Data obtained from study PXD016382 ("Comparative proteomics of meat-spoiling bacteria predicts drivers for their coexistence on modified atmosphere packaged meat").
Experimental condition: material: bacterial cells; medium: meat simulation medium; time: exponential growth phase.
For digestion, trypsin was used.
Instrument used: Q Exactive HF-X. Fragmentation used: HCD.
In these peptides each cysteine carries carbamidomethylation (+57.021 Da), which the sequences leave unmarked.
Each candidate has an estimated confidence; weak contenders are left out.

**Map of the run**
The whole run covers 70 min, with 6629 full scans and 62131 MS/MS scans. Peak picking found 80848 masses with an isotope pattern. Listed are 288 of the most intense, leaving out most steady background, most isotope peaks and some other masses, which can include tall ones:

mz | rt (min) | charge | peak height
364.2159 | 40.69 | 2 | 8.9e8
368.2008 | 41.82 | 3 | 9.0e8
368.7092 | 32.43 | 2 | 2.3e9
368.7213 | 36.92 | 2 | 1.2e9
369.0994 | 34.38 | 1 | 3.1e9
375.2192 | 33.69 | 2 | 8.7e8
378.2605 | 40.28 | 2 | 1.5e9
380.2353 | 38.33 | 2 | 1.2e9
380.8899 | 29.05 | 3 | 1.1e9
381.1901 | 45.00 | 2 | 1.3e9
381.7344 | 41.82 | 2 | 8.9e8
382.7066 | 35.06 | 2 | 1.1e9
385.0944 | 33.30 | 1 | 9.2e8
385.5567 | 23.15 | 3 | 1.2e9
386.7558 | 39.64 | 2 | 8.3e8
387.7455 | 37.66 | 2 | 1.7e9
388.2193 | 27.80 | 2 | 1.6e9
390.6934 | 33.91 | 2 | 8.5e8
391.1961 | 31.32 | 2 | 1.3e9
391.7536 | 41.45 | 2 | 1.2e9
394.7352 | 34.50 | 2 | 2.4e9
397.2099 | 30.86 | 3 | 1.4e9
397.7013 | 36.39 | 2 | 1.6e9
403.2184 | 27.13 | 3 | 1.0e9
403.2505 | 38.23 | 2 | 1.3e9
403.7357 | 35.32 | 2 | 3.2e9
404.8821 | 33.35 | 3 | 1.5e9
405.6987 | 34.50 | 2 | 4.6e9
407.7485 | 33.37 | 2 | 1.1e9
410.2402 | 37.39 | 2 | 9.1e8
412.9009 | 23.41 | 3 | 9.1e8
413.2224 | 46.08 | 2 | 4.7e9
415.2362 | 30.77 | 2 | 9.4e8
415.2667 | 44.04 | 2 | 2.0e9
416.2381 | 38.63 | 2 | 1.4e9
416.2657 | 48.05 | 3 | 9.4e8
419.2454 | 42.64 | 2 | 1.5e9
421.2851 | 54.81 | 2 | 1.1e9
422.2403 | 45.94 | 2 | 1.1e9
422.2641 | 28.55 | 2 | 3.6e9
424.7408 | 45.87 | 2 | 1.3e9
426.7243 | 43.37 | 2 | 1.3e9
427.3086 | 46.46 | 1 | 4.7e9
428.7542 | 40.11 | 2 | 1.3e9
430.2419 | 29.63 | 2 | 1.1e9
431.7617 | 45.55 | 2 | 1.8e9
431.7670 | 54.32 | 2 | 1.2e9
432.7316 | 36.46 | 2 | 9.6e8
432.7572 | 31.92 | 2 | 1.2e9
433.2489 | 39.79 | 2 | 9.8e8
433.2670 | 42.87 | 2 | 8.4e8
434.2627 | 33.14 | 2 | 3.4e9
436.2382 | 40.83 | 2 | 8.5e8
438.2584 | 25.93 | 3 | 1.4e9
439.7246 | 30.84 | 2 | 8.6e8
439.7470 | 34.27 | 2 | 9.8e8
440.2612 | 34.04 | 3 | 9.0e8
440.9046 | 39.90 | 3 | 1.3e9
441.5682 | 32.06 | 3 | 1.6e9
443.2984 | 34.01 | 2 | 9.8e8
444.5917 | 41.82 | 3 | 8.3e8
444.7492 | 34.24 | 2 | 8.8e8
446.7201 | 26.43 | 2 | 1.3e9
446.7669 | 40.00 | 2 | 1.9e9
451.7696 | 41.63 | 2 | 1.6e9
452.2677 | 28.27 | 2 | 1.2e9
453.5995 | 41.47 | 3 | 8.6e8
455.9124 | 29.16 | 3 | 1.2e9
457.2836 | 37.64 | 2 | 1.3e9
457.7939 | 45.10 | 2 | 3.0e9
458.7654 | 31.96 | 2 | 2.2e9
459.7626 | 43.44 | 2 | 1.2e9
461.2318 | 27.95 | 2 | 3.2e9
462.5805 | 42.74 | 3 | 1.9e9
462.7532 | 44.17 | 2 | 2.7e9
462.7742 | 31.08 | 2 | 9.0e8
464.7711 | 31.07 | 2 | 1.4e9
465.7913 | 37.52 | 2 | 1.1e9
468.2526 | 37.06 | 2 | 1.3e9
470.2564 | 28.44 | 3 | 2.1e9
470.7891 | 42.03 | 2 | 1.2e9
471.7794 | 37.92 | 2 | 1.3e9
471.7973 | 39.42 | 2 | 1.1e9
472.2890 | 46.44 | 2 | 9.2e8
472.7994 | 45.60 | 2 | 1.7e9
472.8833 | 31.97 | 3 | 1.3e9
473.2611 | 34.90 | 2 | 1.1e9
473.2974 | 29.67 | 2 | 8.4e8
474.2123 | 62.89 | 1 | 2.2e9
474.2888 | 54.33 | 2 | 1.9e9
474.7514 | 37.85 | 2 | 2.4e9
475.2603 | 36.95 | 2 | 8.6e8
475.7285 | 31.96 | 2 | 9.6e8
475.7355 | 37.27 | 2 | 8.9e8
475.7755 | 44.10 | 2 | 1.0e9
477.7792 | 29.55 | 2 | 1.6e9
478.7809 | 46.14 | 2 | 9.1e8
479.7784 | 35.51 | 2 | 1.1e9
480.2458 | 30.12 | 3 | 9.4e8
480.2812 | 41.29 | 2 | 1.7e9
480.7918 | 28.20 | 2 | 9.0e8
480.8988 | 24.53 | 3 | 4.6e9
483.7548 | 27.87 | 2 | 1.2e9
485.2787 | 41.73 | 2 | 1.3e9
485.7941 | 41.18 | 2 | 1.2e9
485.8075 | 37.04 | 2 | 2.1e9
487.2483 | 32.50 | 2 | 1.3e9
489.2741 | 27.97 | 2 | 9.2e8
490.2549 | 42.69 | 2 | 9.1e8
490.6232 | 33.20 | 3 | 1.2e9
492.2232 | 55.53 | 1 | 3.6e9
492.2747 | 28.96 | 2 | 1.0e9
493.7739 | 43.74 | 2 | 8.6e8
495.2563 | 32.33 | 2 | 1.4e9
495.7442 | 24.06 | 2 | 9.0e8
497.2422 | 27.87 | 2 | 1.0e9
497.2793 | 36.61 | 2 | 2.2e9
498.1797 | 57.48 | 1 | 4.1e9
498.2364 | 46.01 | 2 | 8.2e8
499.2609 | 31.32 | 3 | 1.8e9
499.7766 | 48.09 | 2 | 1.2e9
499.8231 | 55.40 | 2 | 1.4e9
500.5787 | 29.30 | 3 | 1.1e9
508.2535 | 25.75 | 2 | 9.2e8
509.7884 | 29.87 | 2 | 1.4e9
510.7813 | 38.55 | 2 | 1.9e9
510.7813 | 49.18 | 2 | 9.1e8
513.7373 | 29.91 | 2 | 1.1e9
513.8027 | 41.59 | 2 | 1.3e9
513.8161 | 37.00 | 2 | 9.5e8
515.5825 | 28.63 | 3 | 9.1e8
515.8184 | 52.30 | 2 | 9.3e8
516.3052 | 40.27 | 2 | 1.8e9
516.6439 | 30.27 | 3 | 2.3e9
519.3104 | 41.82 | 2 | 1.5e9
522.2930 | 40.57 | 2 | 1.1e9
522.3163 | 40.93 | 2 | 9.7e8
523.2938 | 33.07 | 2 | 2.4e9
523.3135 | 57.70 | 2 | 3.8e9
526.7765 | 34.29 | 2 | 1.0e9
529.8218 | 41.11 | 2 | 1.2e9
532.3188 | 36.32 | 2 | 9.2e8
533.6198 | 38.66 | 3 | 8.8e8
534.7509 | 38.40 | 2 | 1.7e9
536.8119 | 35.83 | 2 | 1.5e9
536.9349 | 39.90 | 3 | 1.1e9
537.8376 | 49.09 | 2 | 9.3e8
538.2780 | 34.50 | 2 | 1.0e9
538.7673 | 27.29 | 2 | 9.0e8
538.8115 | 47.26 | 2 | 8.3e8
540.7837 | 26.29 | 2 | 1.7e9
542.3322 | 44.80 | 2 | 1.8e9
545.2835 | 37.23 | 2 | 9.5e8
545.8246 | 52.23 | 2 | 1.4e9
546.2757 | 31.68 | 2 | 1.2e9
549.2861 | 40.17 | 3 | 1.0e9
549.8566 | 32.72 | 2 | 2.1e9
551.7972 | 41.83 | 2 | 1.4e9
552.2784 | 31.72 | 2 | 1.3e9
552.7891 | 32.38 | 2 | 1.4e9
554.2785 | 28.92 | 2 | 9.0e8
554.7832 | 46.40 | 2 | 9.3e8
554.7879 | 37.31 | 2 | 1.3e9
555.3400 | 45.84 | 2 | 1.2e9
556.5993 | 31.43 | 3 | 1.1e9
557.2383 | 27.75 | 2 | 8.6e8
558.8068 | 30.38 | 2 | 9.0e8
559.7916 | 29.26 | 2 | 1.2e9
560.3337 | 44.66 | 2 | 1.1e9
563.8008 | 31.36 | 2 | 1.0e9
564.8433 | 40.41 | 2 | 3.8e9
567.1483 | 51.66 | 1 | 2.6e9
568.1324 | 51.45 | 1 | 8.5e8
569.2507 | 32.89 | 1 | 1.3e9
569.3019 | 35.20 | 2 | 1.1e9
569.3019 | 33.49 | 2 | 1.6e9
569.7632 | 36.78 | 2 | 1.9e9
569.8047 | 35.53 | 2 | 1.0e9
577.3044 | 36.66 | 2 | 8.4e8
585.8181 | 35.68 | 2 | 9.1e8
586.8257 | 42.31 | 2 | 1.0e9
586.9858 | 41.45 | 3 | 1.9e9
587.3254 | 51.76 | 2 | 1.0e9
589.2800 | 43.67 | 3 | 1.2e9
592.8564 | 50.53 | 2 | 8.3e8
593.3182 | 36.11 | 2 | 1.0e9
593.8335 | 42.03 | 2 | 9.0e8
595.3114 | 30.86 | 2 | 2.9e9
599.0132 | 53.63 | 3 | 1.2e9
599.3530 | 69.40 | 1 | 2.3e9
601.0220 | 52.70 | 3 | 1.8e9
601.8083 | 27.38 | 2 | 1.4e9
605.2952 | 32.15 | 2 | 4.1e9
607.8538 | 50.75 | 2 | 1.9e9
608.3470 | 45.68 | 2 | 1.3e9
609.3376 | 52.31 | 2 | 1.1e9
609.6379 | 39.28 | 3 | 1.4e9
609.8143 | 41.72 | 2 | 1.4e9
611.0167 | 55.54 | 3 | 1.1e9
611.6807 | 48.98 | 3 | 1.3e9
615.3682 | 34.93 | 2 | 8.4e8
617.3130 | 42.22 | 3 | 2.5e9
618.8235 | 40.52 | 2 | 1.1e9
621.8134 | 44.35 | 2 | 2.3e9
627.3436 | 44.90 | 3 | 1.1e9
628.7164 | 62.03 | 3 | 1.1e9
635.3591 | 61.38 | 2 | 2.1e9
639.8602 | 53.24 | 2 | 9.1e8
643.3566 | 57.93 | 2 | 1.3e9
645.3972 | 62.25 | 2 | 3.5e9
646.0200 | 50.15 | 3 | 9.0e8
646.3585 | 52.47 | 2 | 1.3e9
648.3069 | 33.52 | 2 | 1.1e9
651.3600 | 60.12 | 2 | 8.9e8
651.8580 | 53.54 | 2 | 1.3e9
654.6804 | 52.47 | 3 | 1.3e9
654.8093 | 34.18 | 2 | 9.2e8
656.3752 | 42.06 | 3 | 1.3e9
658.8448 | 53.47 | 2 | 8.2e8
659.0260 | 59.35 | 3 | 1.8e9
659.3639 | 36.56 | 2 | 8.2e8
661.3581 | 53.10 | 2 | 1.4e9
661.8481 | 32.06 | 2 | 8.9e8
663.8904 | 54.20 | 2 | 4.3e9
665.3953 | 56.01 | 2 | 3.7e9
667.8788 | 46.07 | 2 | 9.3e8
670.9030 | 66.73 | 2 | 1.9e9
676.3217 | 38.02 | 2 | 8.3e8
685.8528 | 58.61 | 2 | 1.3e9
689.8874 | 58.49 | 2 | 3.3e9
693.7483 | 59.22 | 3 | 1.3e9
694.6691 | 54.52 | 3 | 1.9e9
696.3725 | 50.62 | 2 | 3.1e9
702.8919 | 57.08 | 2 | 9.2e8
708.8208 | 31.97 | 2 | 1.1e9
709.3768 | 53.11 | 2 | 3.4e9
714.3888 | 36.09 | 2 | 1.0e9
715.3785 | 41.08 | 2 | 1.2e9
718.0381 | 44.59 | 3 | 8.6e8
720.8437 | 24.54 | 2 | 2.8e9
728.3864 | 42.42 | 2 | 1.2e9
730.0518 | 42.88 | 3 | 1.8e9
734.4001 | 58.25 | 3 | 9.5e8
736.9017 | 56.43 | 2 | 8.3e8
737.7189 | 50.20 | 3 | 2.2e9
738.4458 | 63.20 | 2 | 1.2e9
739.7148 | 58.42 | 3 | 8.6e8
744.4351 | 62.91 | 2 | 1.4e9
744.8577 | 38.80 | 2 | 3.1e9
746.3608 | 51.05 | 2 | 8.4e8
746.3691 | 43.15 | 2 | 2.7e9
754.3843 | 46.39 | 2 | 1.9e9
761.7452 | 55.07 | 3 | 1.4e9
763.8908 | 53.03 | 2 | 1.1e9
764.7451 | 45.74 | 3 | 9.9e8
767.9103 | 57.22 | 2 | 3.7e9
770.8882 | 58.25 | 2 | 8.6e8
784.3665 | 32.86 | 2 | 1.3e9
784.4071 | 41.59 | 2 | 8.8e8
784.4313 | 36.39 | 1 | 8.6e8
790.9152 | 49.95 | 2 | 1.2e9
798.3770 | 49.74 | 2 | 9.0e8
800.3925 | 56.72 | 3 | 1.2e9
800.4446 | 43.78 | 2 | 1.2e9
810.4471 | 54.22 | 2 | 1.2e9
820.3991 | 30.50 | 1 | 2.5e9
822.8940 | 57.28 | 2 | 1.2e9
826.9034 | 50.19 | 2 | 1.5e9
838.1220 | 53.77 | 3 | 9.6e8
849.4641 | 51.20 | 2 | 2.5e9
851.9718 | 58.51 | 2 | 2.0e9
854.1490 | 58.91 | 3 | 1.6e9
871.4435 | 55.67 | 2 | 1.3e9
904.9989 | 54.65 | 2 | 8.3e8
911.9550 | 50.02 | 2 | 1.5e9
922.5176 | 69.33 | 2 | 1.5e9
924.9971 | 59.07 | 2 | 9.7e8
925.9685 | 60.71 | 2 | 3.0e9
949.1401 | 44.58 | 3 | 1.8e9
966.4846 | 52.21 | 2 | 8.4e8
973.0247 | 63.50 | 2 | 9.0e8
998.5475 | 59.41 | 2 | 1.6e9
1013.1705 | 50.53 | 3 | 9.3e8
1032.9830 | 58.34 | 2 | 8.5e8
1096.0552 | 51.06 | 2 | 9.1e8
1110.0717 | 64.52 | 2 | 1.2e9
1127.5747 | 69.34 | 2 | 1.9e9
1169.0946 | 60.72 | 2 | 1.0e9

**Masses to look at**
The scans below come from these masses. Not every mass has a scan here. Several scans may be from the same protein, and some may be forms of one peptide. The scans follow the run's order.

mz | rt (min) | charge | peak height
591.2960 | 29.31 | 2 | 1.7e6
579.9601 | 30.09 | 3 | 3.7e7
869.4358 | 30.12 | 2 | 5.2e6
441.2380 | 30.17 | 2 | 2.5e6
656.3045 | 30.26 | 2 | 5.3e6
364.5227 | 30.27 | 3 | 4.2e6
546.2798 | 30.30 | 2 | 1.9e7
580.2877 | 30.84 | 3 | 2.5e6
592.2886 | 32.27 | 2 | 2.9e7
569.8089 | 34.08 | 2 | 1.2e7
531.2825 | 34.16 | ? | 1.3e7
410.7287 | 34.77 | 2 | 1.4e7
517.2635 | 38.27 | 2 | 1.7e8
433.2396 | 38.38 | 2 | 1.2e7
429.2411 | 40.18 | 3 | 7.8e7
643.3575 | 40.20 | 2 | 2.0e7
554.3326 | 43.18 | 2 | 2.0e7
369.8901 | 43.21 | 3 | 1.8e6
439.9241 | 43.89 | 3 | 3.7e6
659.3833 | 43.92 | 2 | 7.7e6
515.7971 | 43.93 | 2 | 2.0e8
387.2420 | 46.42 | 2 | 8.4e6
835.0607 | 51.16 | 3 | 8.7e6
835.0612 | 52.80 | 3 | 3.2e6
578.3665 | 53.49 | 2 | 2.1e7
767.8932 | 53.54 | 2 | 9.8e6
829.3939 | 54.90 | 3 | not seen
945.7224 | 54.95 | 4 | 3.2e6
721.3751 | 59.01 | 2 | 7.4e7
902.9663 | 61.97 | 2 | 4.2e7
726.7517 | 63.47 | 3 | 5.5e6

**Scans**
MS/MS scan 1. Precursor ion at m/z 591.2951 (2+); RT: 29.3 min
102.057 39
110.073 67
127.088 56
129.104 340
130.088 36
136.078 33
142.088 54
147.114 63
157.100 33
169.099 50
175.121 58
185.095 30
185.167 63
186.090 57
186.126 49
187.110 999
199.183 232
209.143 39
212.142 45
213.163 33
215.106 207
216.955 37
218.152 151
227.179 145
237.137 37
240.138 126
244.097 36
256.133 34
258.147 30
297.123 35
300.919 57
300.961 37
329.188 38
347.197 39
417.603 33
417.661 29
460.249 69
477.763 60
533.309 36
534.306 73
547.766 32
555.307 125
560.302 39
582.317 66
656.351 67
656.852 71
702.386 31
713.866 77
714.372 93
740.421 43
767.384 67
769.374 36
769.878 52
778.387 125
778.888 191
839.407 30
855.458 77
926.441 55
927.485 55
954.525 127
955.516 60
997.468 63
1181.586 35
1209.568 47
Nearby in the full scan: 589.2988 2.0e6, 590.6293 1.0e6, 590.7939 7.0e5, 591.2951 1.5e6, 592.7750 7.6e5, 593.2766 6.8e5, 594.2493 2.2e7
Peak assignments:
157.100	a2
175.121	y1
185.095	b2
256.133	b3
547.766	y10++
839.407	y7
926.441	y8
997.468	y9
Proposed peptide: SPASFNSQTSR
Match confidence: low, 50%
Not ruled out: none in contention

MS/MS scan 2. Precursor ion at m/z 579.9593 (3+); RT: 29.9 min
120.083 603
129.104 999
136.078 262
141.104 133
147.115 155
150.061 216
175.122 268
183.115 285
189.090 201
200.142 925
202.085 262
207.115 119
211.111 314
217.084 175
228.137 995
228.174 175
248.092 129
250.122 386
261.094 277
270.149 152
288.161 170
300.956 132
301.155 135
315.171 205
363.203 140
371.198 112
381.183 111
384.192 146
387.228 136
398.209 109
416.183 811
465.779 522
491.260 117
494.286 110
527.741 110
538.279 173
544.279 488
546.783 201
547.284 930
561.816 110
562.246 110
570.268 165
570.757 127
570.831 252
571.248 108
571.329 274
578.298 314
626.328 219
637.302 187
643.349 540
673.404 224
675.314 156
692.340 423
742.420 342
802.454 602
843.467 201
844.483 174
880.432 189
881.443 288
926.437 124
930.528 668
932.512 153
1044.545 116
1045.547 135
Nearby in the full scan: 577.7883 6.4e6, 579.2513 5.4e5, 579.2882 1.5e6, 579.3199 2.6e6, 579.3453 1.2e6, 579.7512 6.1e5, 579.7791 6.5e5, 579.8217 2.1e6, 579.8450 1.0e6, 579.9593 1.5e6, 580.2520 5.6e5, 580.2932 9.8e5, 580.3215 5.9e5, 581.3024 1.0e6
Peak assignments:
120.083	Imm-F
175.122	y1
270.149	b5-H2O++
363.203	y3
371.198	b7++
398.209	b8-NH3++
491.260	y4
578.298	y5
626.328	b6-H2O
675.314	y6-NH3
692.340	y6
881.443	b9-H2O
926.437	y8
Proposed peptide: EAVKESPASFNSQTSR
Match confidence: high, 90%
Not ruled out: none in contention

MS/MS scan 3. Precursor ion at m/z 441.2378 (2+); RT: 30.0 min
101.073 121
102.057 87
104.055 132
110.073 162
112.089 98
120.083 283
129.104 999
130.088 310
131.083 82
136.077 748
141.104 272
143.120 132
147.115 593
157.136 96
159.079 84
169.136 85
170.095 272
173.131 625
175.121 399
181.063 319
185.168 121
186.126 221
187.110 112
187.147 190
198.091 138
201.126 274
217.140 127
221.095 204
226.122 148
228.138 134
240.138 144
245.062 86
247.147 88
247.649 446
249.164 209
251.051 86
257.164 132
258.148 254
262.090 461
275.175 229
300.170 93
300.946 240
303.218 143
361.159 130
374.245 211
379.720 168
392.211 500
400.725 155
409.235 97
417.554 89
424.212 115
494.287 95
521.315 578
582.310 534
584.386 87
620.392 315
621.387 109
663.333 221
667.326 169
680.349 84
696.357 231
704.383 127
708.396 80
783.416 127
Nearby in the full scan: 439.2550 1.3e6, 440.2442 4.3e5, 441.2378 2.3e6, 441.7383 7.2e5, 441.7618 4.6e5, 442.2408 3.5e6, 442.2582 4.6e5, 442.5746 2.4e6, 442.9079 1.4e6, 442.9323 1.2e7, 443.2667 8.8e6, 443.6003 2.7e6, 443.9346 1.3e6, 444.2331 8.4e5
Peak assignments:
101.073	Imm-Q
104.055	Imm-M
120.083	Imm-F
129.104	y1-H2O
130.088	y1-NH3
147.115	y1
198.091	b2-CH4SO
245.062	b2-NH3
257.164	y2-H2O
258.148	y2-NH3
262.090	b2
275.175	y2
361.159	b3
374.245	y3
409.235	p-CH4SO++
521.315	y4
620.392	y5
Proposed peptide: NM(ox)VFVQK
Match confidence: very high, 99%
Not ruled out: none in contention

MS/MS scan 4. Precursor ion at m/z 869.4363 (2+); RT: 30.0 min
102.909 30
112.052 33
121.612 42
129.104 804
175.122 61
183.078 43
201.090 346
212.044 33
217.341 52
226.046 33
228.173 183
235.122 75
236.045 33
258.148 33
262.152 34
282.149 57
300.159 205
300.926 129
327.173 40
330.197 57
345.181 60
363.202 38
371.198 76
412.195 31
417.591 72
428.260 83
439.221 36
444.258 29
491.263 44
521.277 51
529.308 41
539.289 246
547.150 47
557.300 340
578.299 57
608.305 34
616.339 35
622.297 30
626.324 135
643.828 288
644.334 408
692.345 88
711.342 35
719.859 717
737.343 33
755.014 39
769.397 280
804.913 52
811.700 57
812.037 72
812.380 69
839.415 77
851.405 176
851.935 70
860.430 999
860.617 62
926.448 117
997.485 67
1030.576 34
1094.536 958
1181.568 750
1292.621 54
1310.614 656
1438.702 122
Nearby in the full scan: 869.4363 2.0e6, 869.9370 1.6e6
Same neutral mass as scan 2, at another charge and at about the same time. Shared peaks include that scan's y1, y3, y4, y5, y6 and y8.
Peak assignments:
175.122	y1
183.078	b2-H2O
201.090	b2
228.173	internal-VK
258.148	internal-KE
262.152	y2
282.149	b3-H2O
300.159	b3
327.173	internal-KES-H2O
345.181	internal-KES
363.202	y3
428.260	b4
491.263	y4
529.308	a5
539.289	b5-H2O
557.300	b5
578.299	y5
616.339	a6
626.324	b6-H2O
644.334	b6
692.345	y6
711.342	y13-NH3++
719.859	y13++
769.397	y14++
804.913	y15++
839.415	y7
860.430	p-H2O++
926.448	y8
997.485	y9
1094.536	y10
1181.568	y11
1310.614	y12
1438.702	y13
Proposed peptide: EAVKESPASFNSQTSR
Match confidence: very high, 99%
Not ruled out: none in contention

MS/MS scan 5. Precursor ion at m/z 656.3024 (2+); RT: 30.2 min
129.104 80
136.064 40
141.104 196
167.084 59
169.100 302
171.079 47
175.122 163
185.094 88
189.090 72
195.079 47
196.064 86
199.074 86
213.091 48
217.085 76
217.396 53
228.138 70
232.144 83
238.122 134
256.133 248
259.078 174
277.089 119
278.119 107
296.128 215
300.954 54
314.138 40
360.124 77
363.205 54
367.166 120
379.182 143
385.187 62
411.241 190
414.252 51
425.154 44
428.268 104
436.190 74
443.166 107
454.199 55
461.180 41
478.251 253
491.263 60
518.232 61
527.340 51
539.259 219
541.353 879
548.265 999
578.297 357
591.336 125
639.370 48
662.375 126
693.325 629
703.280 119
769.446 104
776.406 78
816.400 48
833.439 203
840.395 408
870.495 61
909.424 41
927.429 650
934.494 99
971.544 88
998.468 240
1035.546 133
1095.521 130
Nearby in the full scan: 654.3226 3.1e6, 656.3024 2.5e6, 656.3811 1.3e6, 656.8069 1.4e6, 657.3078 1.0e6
Against scan 2, the neutral mass is about 426.27 Da lighter. The peaks in common include that scan's y1, y3, y4 and y5.
Peak assignments:
141.104	internal-PA-CO
167.084	internal-SP-H2O
169.100	internal-PA
175.122	y1
185.094	internal-SP
189.090	a2
199.074	b2-H2O
217.085	b2
238.122	internal-SPA-H2O
256.133	internal-SPA
296.128	b3-H2O
314.138	b3
363.205	y3
367.166	b4-H2O
454.199	b5-H2O
491.263	y4
518.232	internal-PASFN(deam)
539.259	y10-H2O++
548.265	y10++
578.297	y5
693.325	y6
840.395	y7
909.424	y8-H2O
927.429	y8
998.468	y9
1095.521	y10
Proposed peptide: ESPASFN(deam)SQTSR
Match confidence: very high, 99%
Not ruled out: none in contention

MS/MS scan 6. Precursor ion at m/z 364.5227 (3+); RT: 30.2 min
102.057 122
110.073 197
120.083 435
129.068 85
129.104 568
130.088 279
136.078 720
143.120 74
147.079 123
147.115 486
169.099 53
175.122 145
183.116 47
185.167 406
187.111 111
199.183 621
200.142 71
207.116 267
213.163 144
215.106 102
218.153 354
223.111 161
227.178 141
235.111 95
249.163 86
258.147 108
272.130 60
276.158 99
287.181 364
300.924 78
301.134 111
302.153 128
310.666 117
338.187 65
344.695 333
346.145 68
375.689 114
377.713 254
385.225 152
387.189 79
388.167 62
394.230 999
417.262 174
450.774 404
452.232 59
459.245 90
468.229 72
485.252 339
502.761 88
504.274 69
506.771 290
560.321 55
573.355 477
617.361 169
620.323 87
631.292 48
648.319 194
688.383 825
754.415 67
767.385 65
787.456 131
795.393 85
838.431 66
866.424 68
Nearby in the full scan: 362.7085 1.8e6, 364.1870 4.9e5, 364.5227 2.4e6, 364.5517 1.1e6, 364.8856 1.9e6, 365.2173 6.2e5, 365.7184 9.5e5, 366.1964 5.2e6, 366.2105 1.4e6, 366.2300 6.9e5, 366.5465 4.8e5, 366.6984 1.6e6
Peak assignments:
102.057	Imm-E
110.073	Imm-H
129.104	y1-H2O
130.088	y1-NH3
136.078	Imm-Y
147.079	a2
147.115	y1
258.147	y2-H2O
276.158	y2
377.713	y6++
387.189	y3-H2O
388.167	internal-SYH
459.245	y7++
502.761	y8++
504.274	y4
617.361	y5
754.415	y6
Proposed peptide: SSYHLVEEK
Match confidence: very high, 99%
Not ruled out: none in contention

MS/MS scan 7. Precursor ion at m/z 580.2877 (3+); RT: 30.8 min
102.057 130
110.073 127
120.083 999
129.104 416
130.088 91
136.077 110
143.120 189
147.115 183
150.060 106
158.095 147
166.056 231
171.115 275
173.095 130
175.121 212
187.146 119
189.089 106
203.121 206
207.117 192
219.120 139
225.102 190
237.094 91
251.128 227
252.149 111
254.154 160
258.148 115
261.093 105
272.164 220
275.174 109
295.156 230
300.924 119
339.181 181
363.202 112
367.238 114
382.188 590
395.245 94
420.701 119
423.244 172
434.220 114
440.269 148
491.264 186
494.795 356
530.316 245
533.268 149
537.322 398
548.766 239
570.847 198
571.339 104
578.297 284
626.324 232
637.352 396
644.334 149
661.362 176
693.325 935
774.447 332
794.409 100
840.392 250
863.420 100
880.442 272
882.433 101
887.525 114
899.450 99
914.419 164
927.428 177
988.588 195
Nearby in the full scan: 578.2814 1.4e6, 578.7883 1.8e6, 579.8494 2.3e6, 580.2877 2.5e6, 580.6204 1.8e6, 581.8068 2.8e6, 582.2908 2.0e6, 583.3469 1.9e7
Compared with scan 4, this peptide measures about 0.98 Da heavier. Recurring here: scan 4's b6, y1, y3, y4 and y5. Moved by the same mass: scan 4's y6 to 693.325, y7 to 840.392, y8 to 927.428.
Peak assignments:
102.057	a1
120.083	Imm-F
158.095	y1-NH3
173.095	a2
175.121	y1
272.164	a3
363.202	y3
420.701	y7++
491.264	y4
578.297	y5
626.324	b6-H2O
644.334	b6
693.325	y6
794.409	b8-H2O
840.392	y7
882.433	b9-NH3
899.450	b9
927.428	y8
Proposed peptide: EAVKESPASFN(deam)SQTSR
Match confidence: very high, 99%
Not ruled out: none in contention

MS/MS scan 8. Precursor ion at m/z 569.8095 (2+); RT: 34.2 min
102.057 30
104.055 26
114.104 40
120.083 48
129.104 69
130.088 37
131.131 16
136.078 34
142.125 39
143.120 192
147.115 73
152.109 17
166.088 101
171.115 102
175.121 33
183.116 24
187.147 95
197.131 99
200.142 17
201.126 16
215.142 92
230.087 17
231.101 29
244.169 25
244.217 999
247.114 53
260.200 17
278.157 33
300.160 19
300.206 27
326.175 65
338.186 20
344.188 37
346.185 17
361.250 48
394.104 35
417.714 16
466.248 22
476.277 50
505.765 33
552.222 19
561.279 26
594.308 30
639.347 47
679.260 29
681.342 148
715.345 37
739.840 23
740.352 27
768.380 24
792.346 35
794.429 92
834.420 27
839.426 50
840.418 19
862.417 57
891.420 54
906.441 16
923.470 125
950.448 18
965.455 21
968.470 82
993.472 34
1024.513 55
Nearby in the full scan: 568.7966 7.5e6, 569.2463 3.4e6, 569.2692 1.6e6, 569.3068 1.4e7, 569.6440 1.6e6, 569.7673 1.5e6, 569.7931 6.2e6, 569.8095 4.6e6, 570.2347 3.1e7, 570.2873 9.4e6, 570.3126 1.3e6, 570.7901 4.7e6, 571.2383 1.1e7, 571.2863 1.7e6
Peak assignments:
102.057	Imm-E
136.078	Imm-Y
175.121	y1
187.147	a2
197.131	b2-H2O
215.142	b2
326.175	b3-H2O
338.186	y2
344.188	b3
466.248	y3
594.308	y4
681.342	y5
794.429	y6
906.441	y7-NH3
923.470	y7
1024.513	y8
Proposed peptide: LTEISQQYR via the M+1 peak
Match confidence: very high, 99%
Not ruled out: none in contention

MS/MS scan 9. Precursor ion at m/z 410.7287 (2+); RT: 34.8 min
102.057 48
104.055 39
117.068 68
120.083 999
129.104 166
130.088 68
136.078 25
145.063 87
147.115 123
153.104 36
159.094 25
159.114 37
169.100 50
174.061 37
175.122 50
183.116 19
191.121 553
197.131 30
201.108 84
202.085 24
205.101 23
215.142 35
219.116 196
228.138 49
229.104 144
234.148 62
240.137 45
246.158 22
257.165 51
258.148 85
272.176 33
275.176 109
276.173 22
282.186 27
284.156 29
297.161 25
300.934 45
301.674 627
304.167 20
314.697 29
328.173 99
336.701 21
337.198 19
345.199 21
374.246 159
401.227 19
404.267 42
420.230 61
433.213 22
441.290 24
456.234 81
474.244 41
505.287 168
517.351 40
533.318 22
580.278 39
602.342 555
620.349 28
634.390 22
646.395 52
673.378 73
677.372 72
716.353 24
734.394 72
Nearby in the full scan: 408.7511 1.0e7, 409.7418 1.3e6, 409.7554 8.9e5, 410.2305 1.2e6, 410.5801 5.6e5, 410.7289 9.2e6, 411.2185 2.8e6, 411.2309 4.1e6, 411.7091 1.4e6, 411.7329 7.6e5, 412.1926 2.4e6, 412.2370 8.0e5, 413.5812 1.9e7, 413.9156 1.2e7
Peak assignments:
104.055	Imm-M
120.083	Imm-F
129.104	y1-H2O
130.088	y1-NH3
147.115	y1
169.100	internal-AP
191.121	a2
201.108	internal-PM-CO
219.116	b2
228.138	internal-VQ
229.104	internal-PM
257.165	y2-H2O
258.148	y2-NH3
275.176	y2
301.674	y5++
328.173	internal-PMV
374.246	y3
456.234	internal-PMVQ
505.287	y4
602.342	y5
673.378	y6
Proposed peptide: FAPMVQK
Match confidence: very high, 99%
Not ruled out: none in contention

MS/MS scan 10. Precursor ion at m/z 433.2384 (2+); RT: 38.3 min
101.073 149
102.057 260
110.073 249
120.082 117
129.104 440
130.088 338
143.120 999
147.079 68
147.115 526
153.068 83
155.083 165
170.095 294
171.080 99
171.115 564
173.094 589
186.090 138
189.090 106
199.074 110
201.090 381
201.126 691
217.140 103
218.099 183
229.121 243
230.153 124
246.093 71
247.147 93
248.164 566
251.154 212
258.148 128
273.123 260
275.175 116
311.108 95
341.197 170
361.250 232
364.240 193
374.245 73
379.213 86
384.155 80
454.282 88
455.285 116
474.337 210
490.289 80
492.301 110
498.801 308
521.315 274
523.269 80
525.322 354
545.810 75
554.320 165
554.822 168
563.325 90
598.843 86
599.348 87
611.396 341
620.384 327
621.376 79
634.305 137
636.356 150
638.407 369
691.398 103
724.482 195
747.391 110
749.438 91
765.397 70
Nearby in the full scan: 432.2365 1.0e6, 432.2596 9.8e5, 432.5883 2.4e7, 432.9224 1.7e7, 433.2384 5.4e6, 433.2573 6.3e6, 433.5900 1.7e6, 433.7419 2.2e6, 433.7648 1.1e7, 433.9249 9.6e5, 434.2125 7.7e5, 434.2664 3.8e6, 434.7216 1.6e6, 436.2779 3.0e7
Against scan 3, this peptide measures about 16.00 Da lighter. Shared peaks include that scan's y1, y2, y3, y4 and y5. Moved by the same mass: scan 3's b2 to 246.093.
Peak assignments:
101.073	Imm-Q
120.082	Imm-F
129.104	y1-H2O
130.088	y1-NH3
147.115	y1
218.099	a2
246.093	b2
258.148	y2-NH3
275.175	y2
374.245	y3
521.315	y4
620.384	y5
Proposed peptide: NMVFVQK
Match confidence: very high, 99%
Not ruled out: none in contention
Looks chimeric with: VAESGQLHLITK (3+, m/z 432.59): b2 171.115, y2 248.164, y3 361.250, y4 474.337, y5 611.396, y6 724.482

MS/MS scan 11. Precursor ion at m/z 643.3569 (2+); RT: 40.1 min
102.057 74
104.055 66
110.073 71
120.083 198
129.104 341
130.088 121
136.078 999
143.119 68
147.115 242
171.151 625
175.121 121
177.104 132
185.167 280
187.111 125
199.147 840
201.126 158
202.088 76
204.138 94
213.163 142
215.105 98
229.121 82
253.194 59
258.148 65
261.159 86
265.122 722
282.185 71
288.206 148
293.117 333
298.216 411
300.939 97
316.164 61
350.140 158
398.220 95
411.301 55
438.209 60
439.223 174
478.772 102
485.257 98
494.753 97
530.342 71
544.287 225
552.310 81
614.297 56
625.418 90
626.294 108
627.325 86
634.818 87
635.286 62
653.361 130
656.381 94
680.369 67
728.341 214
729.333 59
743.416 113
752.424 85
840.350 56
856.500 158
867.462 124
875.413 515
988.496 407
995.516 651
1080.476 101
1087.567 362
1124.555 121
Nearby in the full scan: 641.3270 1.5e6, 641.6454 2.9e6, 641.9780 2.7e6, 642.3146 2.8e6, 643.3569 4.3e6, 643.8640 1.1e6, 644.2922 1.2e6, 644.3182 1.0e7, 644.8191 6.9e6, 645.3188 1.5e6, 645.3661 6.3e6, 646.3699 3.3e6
Peak assignments:
102.057	Imm-E
110.073	Imm-H
120.083	Imm-F
129.104	y1-H2O
130.088	y1-NH3
147.115	y1
171.151	a2
199.147	b2
261.159	y2
298.216	b3
398.220	y3
411.301	b4
438.209	y7++
485.257	y4
494.753	y8++
544.287	y9++
614.297	y5
728.341	y6
875.413	y7
988.496	y8
1087.567	y9
Proposed peptide: VVVLFNESHNK
Match confidence: very high, 99%
Not ruled out: none in contention
Looks chimeric with: YEGADVTIYEK (2+, m/z 644.32): b2 293.117, b3 350.140, y3 439.223, y4 552.310, y5 653.361, y6 752.424, y7 867.462, y9 995.516, y10 1124.555

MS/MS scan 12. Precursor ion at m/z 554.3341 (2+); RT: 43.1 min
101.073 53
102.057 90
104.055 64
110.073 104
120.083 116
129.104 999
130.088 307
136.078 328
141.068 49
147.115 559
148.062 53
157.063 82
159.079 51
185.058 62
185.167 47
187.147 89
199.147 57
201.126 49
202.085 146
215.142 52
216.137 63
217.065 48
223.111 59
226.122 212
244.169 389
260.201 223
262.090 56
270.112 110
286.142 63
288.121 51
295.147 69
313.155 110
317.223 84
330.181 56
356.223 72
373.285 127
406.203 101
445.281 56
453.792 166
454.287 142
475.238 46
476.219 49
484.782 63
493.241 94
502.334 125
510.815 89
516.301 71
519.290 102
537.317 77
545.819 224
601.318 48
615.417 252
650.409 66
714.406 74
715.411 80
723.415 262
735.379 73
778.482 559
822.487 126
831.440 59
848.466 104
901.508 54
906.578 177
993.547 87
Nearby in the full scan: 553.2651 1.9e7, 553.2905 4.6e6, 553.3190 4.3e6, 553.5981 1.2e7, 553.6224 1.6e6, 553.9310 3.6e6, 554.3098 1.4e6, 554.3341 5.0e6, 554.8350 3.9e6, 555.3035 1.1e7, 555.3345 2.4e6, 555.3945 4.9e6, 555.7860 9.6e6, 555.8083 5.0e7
Peak assignments:
102.057	Imm-E
129.104	y1-H2O
130.088	y1-NH3
136.078	Imm-Y
147.115	y1
185.058	b2-NH3
202.085	b2
260.201	y2
313.155	b3-NH3
330.181	b3
356.223	internal-IEL
373.285	y3
406.203	internal-YIE
445.281	y7-NH3++
453.792	y7++
475.238	b4-H2O
476.219	b4-NH3
502.334	y4
510.815	y8++
519.290	internal-YIEL
545.819	p-NH3++
615.417	y5
735.379	b6
778.482	y6
831.440	b7-NH3
848.466	b7
906.578	y7
Proposed peptide: SNKYIELLK
Match confidence: very high, 99%
Not ruled out: none in contention
Looks chimeric with: ASEVGTTFGIK (2+, m/z 555.30): b2 159.079, b3 288.121, y3 317.223, y7 723.415, y8 822.487

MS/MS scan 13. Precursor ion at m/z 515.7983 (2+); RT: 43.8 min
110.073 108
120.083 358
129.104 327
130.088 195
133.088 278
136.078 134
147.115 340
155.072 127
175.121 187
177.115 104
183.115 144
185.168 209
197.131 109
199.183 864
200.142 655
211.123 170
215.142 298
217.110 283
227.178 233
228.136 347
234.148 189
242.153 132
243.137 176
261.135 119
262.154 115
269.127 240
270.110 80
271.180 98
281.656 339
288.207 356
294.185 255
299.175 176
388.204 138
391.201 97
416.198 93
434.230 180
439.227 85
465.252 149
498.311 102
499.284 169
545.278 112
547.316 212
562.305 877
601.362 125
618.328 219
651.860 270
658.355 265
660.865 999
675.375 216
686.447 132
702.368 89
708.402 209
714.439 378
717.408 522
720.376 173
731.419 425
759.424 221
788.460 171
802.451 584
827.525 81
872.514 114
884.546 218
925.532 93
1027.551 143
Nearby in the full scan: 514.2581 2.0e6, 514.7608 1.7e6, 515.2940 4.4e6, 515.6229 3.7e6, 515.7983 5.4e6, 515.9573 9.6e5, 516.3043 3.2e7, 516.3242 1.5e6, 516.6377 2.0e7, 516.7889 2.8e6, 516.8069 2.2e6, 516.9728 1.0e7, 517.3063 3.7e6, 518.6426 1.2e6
Peak assignments:
129.104	y1-H2O
130.088	y1-NH3
147.115	y1
215.142	a2
234.148	y2
243.137	b2
434.230	y4
547.316	y5
658.355	y6-NH3
675.375	y6
788.460	y7
Proposed peptide: ELIQLAESK
Match confidence: high, 90%
Not ruled out: none in contention

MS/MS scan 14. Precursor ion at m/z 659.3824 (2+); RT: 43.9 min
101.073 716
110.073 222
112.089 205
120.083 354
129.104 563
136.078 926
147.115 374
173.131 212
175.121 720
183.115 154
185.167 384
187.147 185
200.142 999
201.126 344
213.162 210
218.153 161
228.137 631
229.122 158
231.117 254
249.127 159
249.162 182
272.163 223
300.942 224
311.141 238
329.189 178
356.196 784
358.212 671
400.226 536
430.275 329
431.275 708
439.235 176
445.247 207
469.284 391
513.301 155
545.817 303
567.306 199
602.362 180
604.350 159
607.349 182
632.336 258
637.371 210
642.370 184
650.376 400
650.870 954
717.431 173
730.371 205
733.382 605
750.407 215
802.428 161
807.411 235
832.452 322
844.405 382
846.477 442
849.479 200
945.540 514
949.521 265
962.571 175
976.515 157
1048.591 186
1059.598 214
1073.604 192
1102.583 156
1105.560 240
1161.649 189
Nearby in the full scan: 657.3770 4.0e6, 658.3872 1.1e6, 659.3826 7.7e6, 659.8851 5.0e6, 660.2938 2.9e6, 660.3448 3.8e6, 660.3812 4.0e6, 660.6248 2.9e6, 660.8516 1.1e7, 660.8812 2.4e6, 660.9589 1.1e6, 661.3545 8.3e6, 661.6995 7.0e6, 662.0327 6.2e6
Peak assignments:
101.073	Imm-Q
112.089	Imm-R-NH3
120.083	Imm-F
175.121	y1
200.142	a2
228.137	b2
356.196	b3
469.284	b4
545.817	y9++
602.362	y10++
632.336	y5-NH3
650.376	p-H2O++
650.870	p-NH3++
733.382	y6-NH3
750.407	y6
832.452	y7-NH3
849.479	y7
945.540	y8-NH3
962.571	y8
1073.604	y9-NH3
Proposed peptide: NLQLVTGFNRR
Match confidence: very high, 98%
Not ruled out: none in contention

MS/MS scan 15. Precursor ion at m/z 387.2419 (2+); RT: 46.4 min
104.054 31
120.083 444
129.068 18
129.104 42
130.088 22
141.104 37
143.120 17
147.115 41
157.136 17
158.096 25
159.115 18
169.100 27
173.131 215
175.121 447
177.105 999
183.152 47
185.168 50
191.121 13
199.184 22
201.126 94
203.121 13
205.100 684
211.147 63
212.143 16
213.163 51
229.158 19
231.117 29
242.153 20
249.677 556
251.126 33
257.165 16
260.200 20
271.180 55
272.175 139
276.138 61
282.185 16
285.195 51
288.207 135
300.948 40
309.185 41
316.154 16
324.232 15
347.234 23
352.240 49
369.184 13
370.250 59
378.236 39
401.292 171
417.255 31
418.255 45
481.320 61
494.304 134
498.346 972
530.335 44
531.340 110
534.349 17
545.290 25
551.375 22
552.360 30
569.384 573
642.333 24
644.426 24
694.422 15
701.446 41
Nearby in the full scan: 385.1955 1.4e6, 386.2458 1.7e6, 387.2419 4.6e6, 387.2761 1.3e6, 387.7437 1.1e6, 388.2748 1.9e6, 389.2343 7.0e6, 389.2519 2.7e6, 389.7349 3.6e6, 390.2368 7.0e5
Peak assignments:
120.083	Imm-F
141.104	internal-AP-CO
158.096	y1-NH3
169.100	internal-AP
175.121	y1
177.105	a2
183.152	internal-PL-CO
205.100	b2
211.147	internal-PL
249.677	y4++
271.180	y2-NH3
276.138	b3
282.185	internal-APL
285.195	y5++
288.207	y2
324.232	internal-PLI
378.236	p-H2O++
401.292	y3
481.320	y4-NH3
498.346	y4
552.360	y5-NH3
569.384	y5
Proposed peptide: GFAPLIR
Match confidence: very high, 98%
Not ruled out: none in contention

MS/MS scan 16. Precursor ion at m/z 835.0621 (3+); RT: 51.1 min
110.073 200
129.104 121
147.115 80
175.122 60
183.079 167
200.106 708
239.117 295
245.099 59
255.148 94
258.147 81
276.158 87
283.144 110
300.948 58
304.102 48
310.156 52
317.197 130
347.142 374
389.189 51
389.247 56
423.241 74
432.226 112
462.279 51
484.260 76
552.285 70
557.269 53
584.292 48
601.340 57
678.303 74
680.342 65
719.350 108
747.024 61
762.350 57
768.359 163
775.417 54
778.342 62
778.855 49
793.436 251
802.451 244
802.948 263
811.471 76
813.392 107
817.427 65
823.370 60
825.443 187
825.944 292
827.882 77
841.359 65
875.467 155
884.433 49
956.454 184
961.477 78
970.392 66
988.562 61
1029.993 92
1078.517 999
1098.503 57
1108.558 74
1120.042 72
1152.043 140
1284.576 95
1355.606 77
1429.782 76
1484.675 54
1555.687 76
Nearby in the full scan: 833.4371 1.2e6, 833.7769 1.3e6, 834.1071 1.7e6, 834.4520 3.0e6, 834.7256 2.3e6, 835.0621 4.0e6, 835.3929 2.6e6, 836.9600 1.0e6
Peak assignments:
175.122	y1
183.079	b2-NH3
200.106	b2
245.099	internal-M(ox)P
258.147	internal-EK
283.144	b3-CH4SO
317.197	y3
347.142	b3
389.189	internal-PFGS
432.226	y4
584.292	b6-CH4SO
601.340	internal-PFGSIV
678.303	y12++
719.350	y20+++
768.359	y21+++
778.342	y14++
813.392	p-CH4SO+++
827.882	y15++
841.359	y7
884.433	y16++
956.454	y18++
970.392	y8
1029.993	y19++
1078.517	y20++
1098.503	y9
1152.043	y21++
1284.576	y11
1355.606	y12
1555.687	y14
Proposed peptide: AQM(ox)PFGSIVAEAGEKEYMDDAAR via the M+1 peak
Match confidence: very high, 99%
Not ruled out: none in contention

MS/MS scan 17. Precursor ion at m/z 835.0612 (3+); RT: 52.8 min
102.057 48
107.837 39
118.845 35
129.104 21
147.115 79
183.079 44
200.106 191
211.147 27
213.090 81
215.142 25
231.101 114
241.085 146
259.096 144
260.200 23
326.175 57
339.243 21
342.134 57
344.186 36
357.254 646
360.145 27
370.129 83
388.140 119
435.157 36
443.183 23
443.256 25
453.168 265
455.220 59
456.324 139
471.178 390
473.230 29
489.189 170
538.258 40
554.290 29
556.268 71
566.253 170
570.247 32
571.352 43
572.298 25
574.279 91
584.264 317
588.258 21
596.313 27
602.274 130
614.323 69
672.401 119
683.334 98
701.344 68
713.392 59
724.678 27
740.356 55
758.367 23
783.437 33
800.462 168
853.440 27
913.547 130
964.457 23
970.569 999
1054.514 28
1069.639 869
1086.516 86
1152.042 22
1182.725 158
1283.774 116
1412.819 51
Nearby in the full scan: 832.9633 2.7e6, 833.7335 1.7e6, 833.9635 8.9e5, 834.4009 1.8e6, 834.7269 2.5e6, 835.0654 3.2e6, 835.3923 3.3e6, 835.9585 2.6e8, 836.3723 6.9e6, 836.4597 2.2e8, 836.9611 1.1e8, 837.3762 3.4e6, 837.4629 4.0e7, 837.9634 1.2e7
Peak assignments: no ion series assigned
Proposed peptide: no reliable match

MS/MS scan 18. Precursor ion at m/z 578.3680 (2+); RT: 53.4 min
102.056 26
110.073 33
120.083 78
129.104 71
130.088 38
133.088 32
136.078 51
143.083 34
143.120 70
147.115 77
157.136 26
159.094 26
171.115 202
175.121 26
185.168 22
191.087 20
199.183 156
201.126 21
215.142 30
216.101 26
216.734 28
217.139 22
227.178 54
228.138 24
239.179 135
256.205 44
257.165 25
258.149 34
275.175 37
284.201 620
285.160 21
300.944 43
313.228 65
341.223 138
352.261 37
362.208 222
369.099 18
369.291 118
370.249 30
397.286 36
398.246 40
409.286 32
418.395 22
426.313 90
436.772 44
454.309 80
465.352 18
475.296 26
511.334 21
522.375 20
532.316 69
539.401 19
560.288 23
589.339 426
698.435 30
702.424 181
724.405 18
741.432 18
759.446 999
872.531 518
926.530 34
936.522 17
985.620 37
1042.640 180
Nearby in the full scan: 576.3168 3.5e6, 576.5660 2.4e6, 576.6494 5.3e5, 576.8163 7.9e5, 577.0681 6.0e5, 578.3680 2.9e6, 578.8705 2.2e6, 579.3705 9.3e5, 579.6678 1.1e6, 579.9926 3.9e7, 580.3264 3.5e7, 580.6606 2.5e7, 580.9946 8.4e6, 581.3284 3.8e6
Peak assignments:
129.104	y1-H2O
130.088	y1-NH3
143.120	a2
147.115	y1
171.115	b2
199.183	internal-II-CO
201.126	internal-IS
216.101	internal-SQ
227.178	internal-II
228.138	internal-GLG
256.205	a3
257.165	y2-H2O
258.149	y2-NH3
275.175	y2
284.201	b3
285.160	internal-GLGG
341.223	internal-GIIG
362.208	y3
369.291	a4
397.286	b4
426.313	a5
436.772	y9++
454.309	b5
475.296	y4
532.316	y5
589.339	y6
702.424	y7
741.432	y8-H2O
759.446	y8
872.531	y9
985.620	y10
1042.640	y11
Proposed peptide: IGIIGLGGISQK
Match confidence: very high, 99%
Not ruled out: none in contention

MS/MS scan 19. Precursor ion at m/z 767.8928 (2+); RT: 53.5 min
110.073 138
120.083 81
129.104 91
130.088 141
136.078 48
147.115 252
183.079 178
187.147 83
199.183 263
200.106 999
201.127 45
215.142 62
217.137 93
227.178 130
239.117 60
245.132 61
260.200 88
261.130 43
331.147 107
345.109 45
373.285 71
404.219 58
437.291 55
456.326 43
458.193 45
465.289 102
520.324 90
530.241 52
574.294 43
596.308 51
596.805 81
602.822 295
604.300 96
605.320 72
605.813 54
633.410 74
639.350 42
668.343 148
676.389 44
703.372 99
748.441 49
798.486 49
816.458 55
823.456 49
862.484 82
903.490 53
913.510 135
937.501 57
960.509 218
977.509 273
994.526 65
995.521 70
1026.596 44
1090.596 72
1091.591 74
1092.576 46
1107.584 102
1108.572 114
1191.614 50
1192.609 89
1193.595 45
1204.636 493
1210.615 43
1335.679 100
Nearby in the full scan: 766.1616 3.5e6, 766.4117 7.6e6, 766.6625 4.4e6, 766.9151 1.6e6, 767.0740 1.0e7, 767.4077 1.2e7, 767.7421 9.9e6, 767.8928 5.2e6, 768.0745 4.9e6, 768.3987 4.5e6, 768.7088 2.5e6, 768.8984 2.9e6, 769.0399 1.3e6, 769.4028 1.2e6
Peak assignments:
120.083	Imm-F
129.104	y1-H2O
130.088	y1-NH3
147.115	y1
183.079	b2-NH3
200.106	b2
201.127	internal-SI
217.137	internal-PF-CO
245.132	internal-PF
331.147	b3
404.219	y4
602.822	y12++
604.300	y6
668.343	y13++
703.372	y7
816.458	y8
903.490	y9
960.509	y10
1107.584	y11
1204.636	y12
1335.679	y13
Proposed peptide: AQMPFGSIVAEAGEK
Match confidence: very high, 99%
Not ruled out: none in contention
Looks chimeric with: IITHPNFNGNTLDNDIM(ox)LIK (3+, m/z 767.07): b2 227.178, y2 260.200, y3 373.285, b4 465.289, y4 520.324, y5 633.410, b6 676.389, y6 748.441, b7 823.456, y7 862.484, b8 937.501, y8 977.509, b9 994.526, y9 1090.596, b10 1108.572

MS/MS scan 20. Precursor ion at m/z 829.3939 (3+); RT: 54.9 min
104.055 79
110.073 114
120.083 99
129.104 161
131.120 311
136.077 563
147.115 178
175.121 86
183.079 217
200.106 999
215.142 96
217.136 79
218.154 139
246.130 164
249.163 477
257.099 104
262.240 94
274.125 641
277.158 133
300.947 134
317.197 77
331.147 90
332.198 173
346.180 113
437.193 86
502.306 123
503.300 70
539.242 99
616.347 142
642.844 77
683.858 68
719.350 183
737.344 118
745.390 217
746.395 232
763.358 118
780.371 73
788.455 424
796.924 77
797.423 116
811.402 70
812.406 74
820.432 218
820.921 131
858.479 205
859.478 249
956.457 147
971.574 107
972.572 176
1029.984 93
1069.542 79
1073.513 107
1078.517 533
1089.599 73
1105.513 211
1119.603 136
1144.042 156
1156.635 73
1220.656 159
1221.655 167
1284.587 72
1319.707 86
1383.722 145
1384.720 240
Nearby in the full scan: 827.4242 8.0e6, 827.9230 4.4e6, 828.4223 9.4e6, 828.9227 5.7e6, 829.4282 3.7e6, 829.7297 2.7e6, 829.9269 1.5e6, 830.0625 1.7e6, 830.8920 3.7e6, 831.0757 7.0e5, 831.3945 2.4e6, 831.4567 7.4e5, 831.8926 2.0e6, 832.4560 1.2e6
Against scan 19, this peptide measures about 951.39 Da heavier. Shared peaks include that scan's b2 and b3. Moved by the same mass, divided by the ion's charge: scan 19's y12++ to 1078.517 (y20++ here), y13++ to 1144.042 (y21++ here).
Peak assignments:
104.055	Imm-M
120.083	Imm-F
136.077	Imm-Y
175.121	y1
183.079	b2-NH3
200.106	b2
274.125	y5++
317.197	y3
331.147	b3
719.350	y20+++
956.457	y18++
1029.984	y19++
1078.517	y20++
1144.042	y21++
1284.587	y11
Proposed peptide: AQMPFGSIVAEAGEKEYMDDAAR
Match confidence: high, 90%
Not ruled out: none in contention
Looks chimeric with: LCYTM(ox)LLENGLNAK (2+, m/z 828.42): y1 147.115, y2 218.154, y3 332.198, b3 437.193, y5 502.306, y6 616.347, y7 745.390, y8 858.479

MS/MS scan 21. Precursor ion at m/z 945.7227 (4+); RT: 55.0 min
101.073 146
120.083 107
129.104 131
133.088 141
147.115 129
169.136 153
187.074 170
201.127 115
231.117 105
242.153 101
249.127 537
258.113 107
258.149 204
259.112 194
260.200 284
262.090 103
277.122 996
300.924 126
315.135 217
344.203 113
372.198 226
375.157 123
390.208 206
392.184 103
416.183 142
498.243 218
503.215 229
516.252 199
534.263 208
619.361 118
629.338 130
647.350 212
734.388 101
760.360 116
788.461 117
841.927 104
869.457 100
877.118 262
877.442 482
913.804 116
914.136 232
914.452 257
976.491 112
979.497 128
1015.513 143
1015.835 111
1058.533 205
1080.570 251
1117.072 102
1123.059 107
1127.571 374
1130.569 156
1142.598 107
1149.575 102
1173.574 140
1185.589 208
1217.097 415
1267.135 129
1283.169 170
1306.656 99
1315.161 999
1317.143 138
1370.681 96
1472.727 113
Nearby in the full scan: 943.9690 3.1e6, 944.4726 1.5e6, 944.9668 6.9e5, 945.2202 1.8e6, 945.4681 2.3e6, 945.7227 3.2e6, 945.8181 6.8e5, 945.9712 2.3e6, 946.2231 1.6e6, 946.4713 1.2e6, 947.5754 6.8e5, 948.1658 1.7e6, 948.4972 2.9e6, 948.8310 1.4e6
Peak assignments:
101.073	Imm-Q
120.083	Imm-F
129.104	y1-H2O
147.115	y1
187.074	internal-GE
201.127	internal-IS
242.153	internal-QL
249.127	a2
258.113	internal-EQ
258.149	internal-ISG
259.112	b2-H2O
260.200	y2
277.122	b2
315.135	internal-GEQ
372.198	b3-H2O
375.157	internal-STGE
390.208	b3
416.183	internal-TGEQ
516.252	b5-H2O
534.263	b5
629.338	b6-H2O
647.350	b6
734.388	b7
979.497	y16++
1058.533	y18++
1123.059	y19++
1173.574	y20++
1217.097	y21++
1306.656	y23-NH3++
1315.161	y23++
1370.681	y24-NH3++
Proposed peptide: EFISGLSTGEQPVSTESAYISHQLCHQIVM(ox)GDIK via the M+2 peak
Match confidence: high, 90%
Not ruled out: none in contention

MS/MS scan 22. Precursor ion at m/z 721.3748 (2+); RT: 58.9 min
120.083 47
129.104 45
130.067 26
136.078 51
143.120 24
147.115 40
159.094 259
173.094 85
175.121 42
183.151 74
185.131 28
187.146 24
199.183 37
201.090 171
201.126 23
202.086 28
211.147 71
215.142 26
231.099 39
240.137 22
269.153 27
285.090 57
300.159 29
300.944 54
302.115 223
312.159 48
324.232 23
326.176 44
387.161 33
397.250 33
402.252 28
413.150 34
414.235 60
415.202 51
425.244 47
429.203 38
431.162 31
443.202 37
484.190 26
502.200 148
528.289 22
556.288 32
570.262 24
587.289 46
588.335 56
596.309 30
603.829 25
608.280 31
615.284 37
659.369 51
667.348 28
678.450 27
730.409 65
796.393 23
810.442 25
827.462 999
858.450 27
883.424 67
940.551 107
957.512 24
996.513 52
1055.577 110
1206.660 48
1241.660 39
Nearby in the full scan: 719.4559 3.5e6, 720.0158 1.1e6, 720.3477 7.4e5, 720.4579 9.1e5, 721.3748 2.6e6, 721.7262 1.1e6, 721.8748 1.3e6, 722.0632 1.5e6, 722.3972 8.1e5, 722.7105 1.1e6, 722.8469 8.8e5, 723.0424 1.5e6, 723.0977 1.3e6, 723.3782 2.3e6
Peak assignments:
159.094	Imm-W
173.094	a2
175.121	y1
183.151	internal-LP-CO
201.090	b2
211.147	internal-LP
240.137	internal-PAA
302.115	internal-WD
326.176	internal-DLP
402.252	y3
413.150	internal-EWD-H2O
414.235	y7++
415.202	internal-WDL
431.162	internal-EWD
484.190	b4-H2O
502.200	b4
528.289	y9++
587.289	a5
588.335	y4
615.284	b5
659.369	y5
730.409	y6
810.442	y7-NH3
827.462	y7
940.551	y8
1055.577	y9
1241.660	y10
Proposed peptide: AEWDLPAAWNLR
Match confidence: very high, 99%
Not ruled out: none in contention

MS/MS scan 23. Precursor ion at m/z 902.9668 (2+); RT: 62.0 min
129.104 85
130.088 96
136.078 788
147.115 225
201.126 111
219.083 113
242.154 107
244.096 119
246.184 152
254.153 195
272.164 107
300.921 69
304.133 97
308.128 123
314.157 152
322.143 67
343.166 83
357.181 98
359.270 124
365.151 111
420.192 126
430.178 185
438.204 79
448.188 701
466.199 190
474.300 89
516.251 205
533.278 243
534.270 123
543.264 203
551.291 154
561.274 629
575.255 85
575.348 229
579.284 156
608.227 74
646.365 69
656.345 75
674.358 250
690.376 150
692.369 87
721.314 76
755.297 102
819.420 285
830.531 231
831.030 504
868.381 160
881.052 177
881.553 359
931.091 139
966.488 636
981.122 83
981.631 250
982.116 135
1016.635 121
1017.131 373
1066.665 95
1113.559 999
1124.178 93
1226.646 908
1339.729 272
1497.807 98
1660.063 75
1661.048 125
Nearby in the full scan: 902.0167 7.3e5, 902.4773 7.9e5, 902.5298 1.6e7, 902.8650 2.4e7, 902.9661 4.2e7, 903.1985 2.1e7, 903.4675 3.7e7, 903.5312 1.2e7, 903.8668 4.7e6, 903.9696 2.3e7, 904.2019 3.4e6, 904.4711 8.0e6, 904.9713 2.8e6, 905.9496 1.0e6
Peak assignments:
129.104	y1-H2O
130.088	y1-NH3
136.078	Imm-Y
147.115	y1
246.184	y2
254.153	internal-GTI-H2O
272.164	internal-GTI
304.133	internal-YGT-H2O
308.128	b3
322.143	internal-YGT
359.270	y3
365.151	b4
438.204	a5
448.188	b5-H2O
466.199	b5
474.300	y4
551.291	a6
561.274	b6-H2O
575.348	y5
579.284	b6
674.358	b7-H2O
690.376	y6
692.369	b7
819.420	y7
966.488	y8
1113.559	y9
1226.646	y10
1339.729	y11
1497.807	y13
Proposed peptide: SGYGTILFFEDTDIVK
Match confidence: very high, 99%
Not ruled out: none in contention

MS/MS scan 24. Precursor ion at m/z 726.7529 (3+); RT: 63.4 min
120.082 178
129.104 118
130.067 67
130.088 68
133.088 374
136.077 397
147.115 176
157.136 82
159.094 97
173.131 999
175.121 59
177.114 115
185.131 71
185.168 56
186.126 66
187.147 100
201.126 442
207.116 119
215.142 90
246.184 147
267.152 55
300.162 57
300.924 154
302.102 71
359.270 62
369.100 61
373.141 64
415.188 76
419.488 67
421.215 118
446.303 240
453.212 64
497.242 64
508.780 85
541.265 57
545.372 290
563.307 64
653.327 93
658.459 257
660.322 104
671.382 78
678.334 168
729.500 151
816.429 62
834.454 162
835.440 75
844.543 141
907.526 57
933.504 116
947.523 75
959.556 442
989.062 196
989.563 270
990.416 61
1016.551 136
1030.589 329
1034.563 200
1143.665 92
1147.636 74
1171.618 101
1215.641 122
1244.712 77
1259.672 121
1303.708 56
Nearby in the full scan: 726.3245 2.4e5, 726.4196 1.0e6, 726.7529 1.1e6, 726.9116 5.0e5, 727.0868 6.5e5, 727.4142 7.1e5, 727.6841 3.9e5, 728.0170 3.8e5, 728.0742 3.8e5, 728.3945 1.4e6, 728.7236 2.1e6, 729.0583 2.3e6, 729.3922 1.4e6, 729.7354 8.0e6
Peak assignments:
129.104	y1-H2O
130.088	y1-NH3
136.077	Imm-Y
147.115	y1
157.136	internal-LA-CO
173.131	a2
185.131	internal-LA
186.126	internal-GK
201.126	b2
215.142	y4-NH3++
246.184	y2
302.102	internal-ADD
359.270	y3
373.141	internal-ADDA
415.188	internal-LADD
421.215	b4
446.303	y4
508.780	b10-H2O++
545.372	y5
658.459	y6
729.500	y7
816.429	b8-H2O
834.454	b8
907.526	y18++
933.504	b9
959.556	y9
989.062	y19++
989.563	y19++ iso1
1016.551	b10-H2O
1030.589	y10
1034.563	b10
1143.665	y11
1147.636	b11
1244.712	y12
Proposed peptide: SIYGIGKDVTLADDAIVSLVK via the M+1 peak
Match confidence: very high, 99%
Not ruled out: none in contention

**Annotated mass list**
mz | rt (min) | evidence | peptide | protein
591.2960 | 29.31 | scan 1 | SPASFNSQTSR (uncertain) | Nitroreductase family protein (A0AAW9JVB8), if the peptide is right
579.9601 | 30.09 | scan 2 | EAVKESPASFNSQTSR | Nitroreductase family protein (A0AAW9JVB8)
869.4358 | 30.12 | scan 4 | EAVKESPASFNSQTSR | Nitroreductase family protein (A0AAW9JVB8)
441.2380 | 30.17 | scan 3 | NM(ox)VFVQK | Gfo/Idh/MocA family oxidoreductase (A0AAW9K3D4)
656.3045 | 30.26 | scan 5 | ESPASFN(deam)SQTSR | Nitroreductase family protein (A0AAW9JVB8)
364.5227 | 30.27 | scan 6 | SSYHLVEEK | Gfo/Idh/MocA family oxidoreductase (A0AAW9K3D4)
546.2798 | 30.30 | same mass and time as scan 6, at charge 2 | SSYHLVEEK | Gfo/Idh/MocA family oxidoreductase (A0AAW9K3D4)
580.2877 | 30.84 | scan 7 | EAVKESPASFN(deam)SQTSR | Nitroreductase family protein (A0AAW9JVB8)
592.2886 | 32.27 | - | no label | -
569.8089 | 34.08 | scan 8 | LTEISQQYR via the M+1 peak | Gfo/Idh/MocA family oxidoreductase (A0AAW9K3D4)
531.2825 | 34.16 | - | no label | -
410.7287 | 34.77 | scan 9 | FAPMVQK | Gfo/Idh/MocA family oxidoreductase (A0AAW9K3D4)
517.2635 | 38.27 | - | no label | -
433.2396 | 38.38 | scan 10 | NMVFVQK | Gfo/Idh/MocA family oxidoreductase (A0AAW9K3D4)
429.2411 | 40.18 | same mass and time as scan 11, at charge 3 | VVVLFNESHNK | Nitroreductase family protein (A0AAW9JVB8)
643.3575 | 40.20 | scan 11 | VVVLFNESHNK | Nitroreductase family protein (A0AAW9JVB8)
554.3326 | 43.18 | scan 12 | SNKYIELLK | Nitroreductase family protein (A0AAW9JVB8)
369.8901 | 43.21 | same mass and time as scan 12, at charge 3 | SNKYIELLK | Nitroreductase family protein (A0AAW9JVB8)
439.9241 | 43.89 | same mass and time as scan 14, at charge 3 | NLQLVTGFNRR | Gfo/Idh/MocA family oxidoreductase (A0AAW9K3D4)
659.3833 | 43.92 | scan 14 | NLQLVTGFNRR | Gfo/Idh/MocA family oxidoreductase (A0AAW9K3D4)
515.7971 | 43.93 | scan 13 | ELIQLAESK | Gfo/Idh/MocA family oxidoreductase (A0AAW9K3D4)
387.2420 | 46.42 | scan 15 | GFAPLIR | Gfo/Idh/MocA family oxidoreductase (A0AAW9K3D4)
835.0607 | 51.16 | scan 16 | AQM(ox)PFGSIVAEAGEKEYMDDAAR via the M+1 peak | Nitroreductase family protein (A0AAW9JVB8)
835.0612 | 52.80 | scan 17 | no label | -
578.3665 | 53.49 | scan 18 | IGIIGLGGISQK | Gfo/Idh/MocA family oxidoreductase (A0AAW9K3D4)
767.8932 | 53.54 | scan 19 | AQMPFGSIVAEAGEK | Nitroreductase family protein (A0AAW9JVB8)
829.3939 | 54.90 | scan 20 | AQMPFGSIVAEAGEKEYMDDAAR | Nitroreductase family protein (A0AAW9JVB8)
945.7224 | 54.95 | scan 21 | EFISGLSTGEQPVSTESAYISHQLCHQIVM(ox)GDIK via the M+2 peak | Gfo/Idh/MocA family oxidoreductase (A0AAW9K3D4)
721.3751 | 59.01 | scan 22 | AEWDLPAAWNLR | Nitroreductase family protein (A0AAW9JVB8)
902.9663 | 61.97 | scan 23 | SGYGTILFFEDTDIVK | Nitroreductase family protein (A0AAW9JVB8)
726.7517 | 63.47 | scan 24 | SIYGIGKDVTLADDAIVSLVK via the M+1 peak | Nitroreductase family protein (A0AAW9JVB8)

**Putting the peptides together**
- Scans 2, 4, 5, 7, 11, 12, 16, 19, 20, 22, 23 and 24: 9 peptides of Nitroreductase family protein (RAK27_17615, A0AAW9JVB8). These scans cover residues 2-10, 14-61, 91-106 and 160-194 of its 199 residues. Scan 1 may belong here too.
- Scans 3, 6, 8, 9, 10, 13, 14, 15, 18 and 21: 9 peptides of Gfo/Idh/MocA family oxidoreductase (RAK27_11270, A0AAW9K3D4). These scans cover residues 4-15, 40-48, 105-131, 139-145, 180-188 and 261-301 of its 304 residues.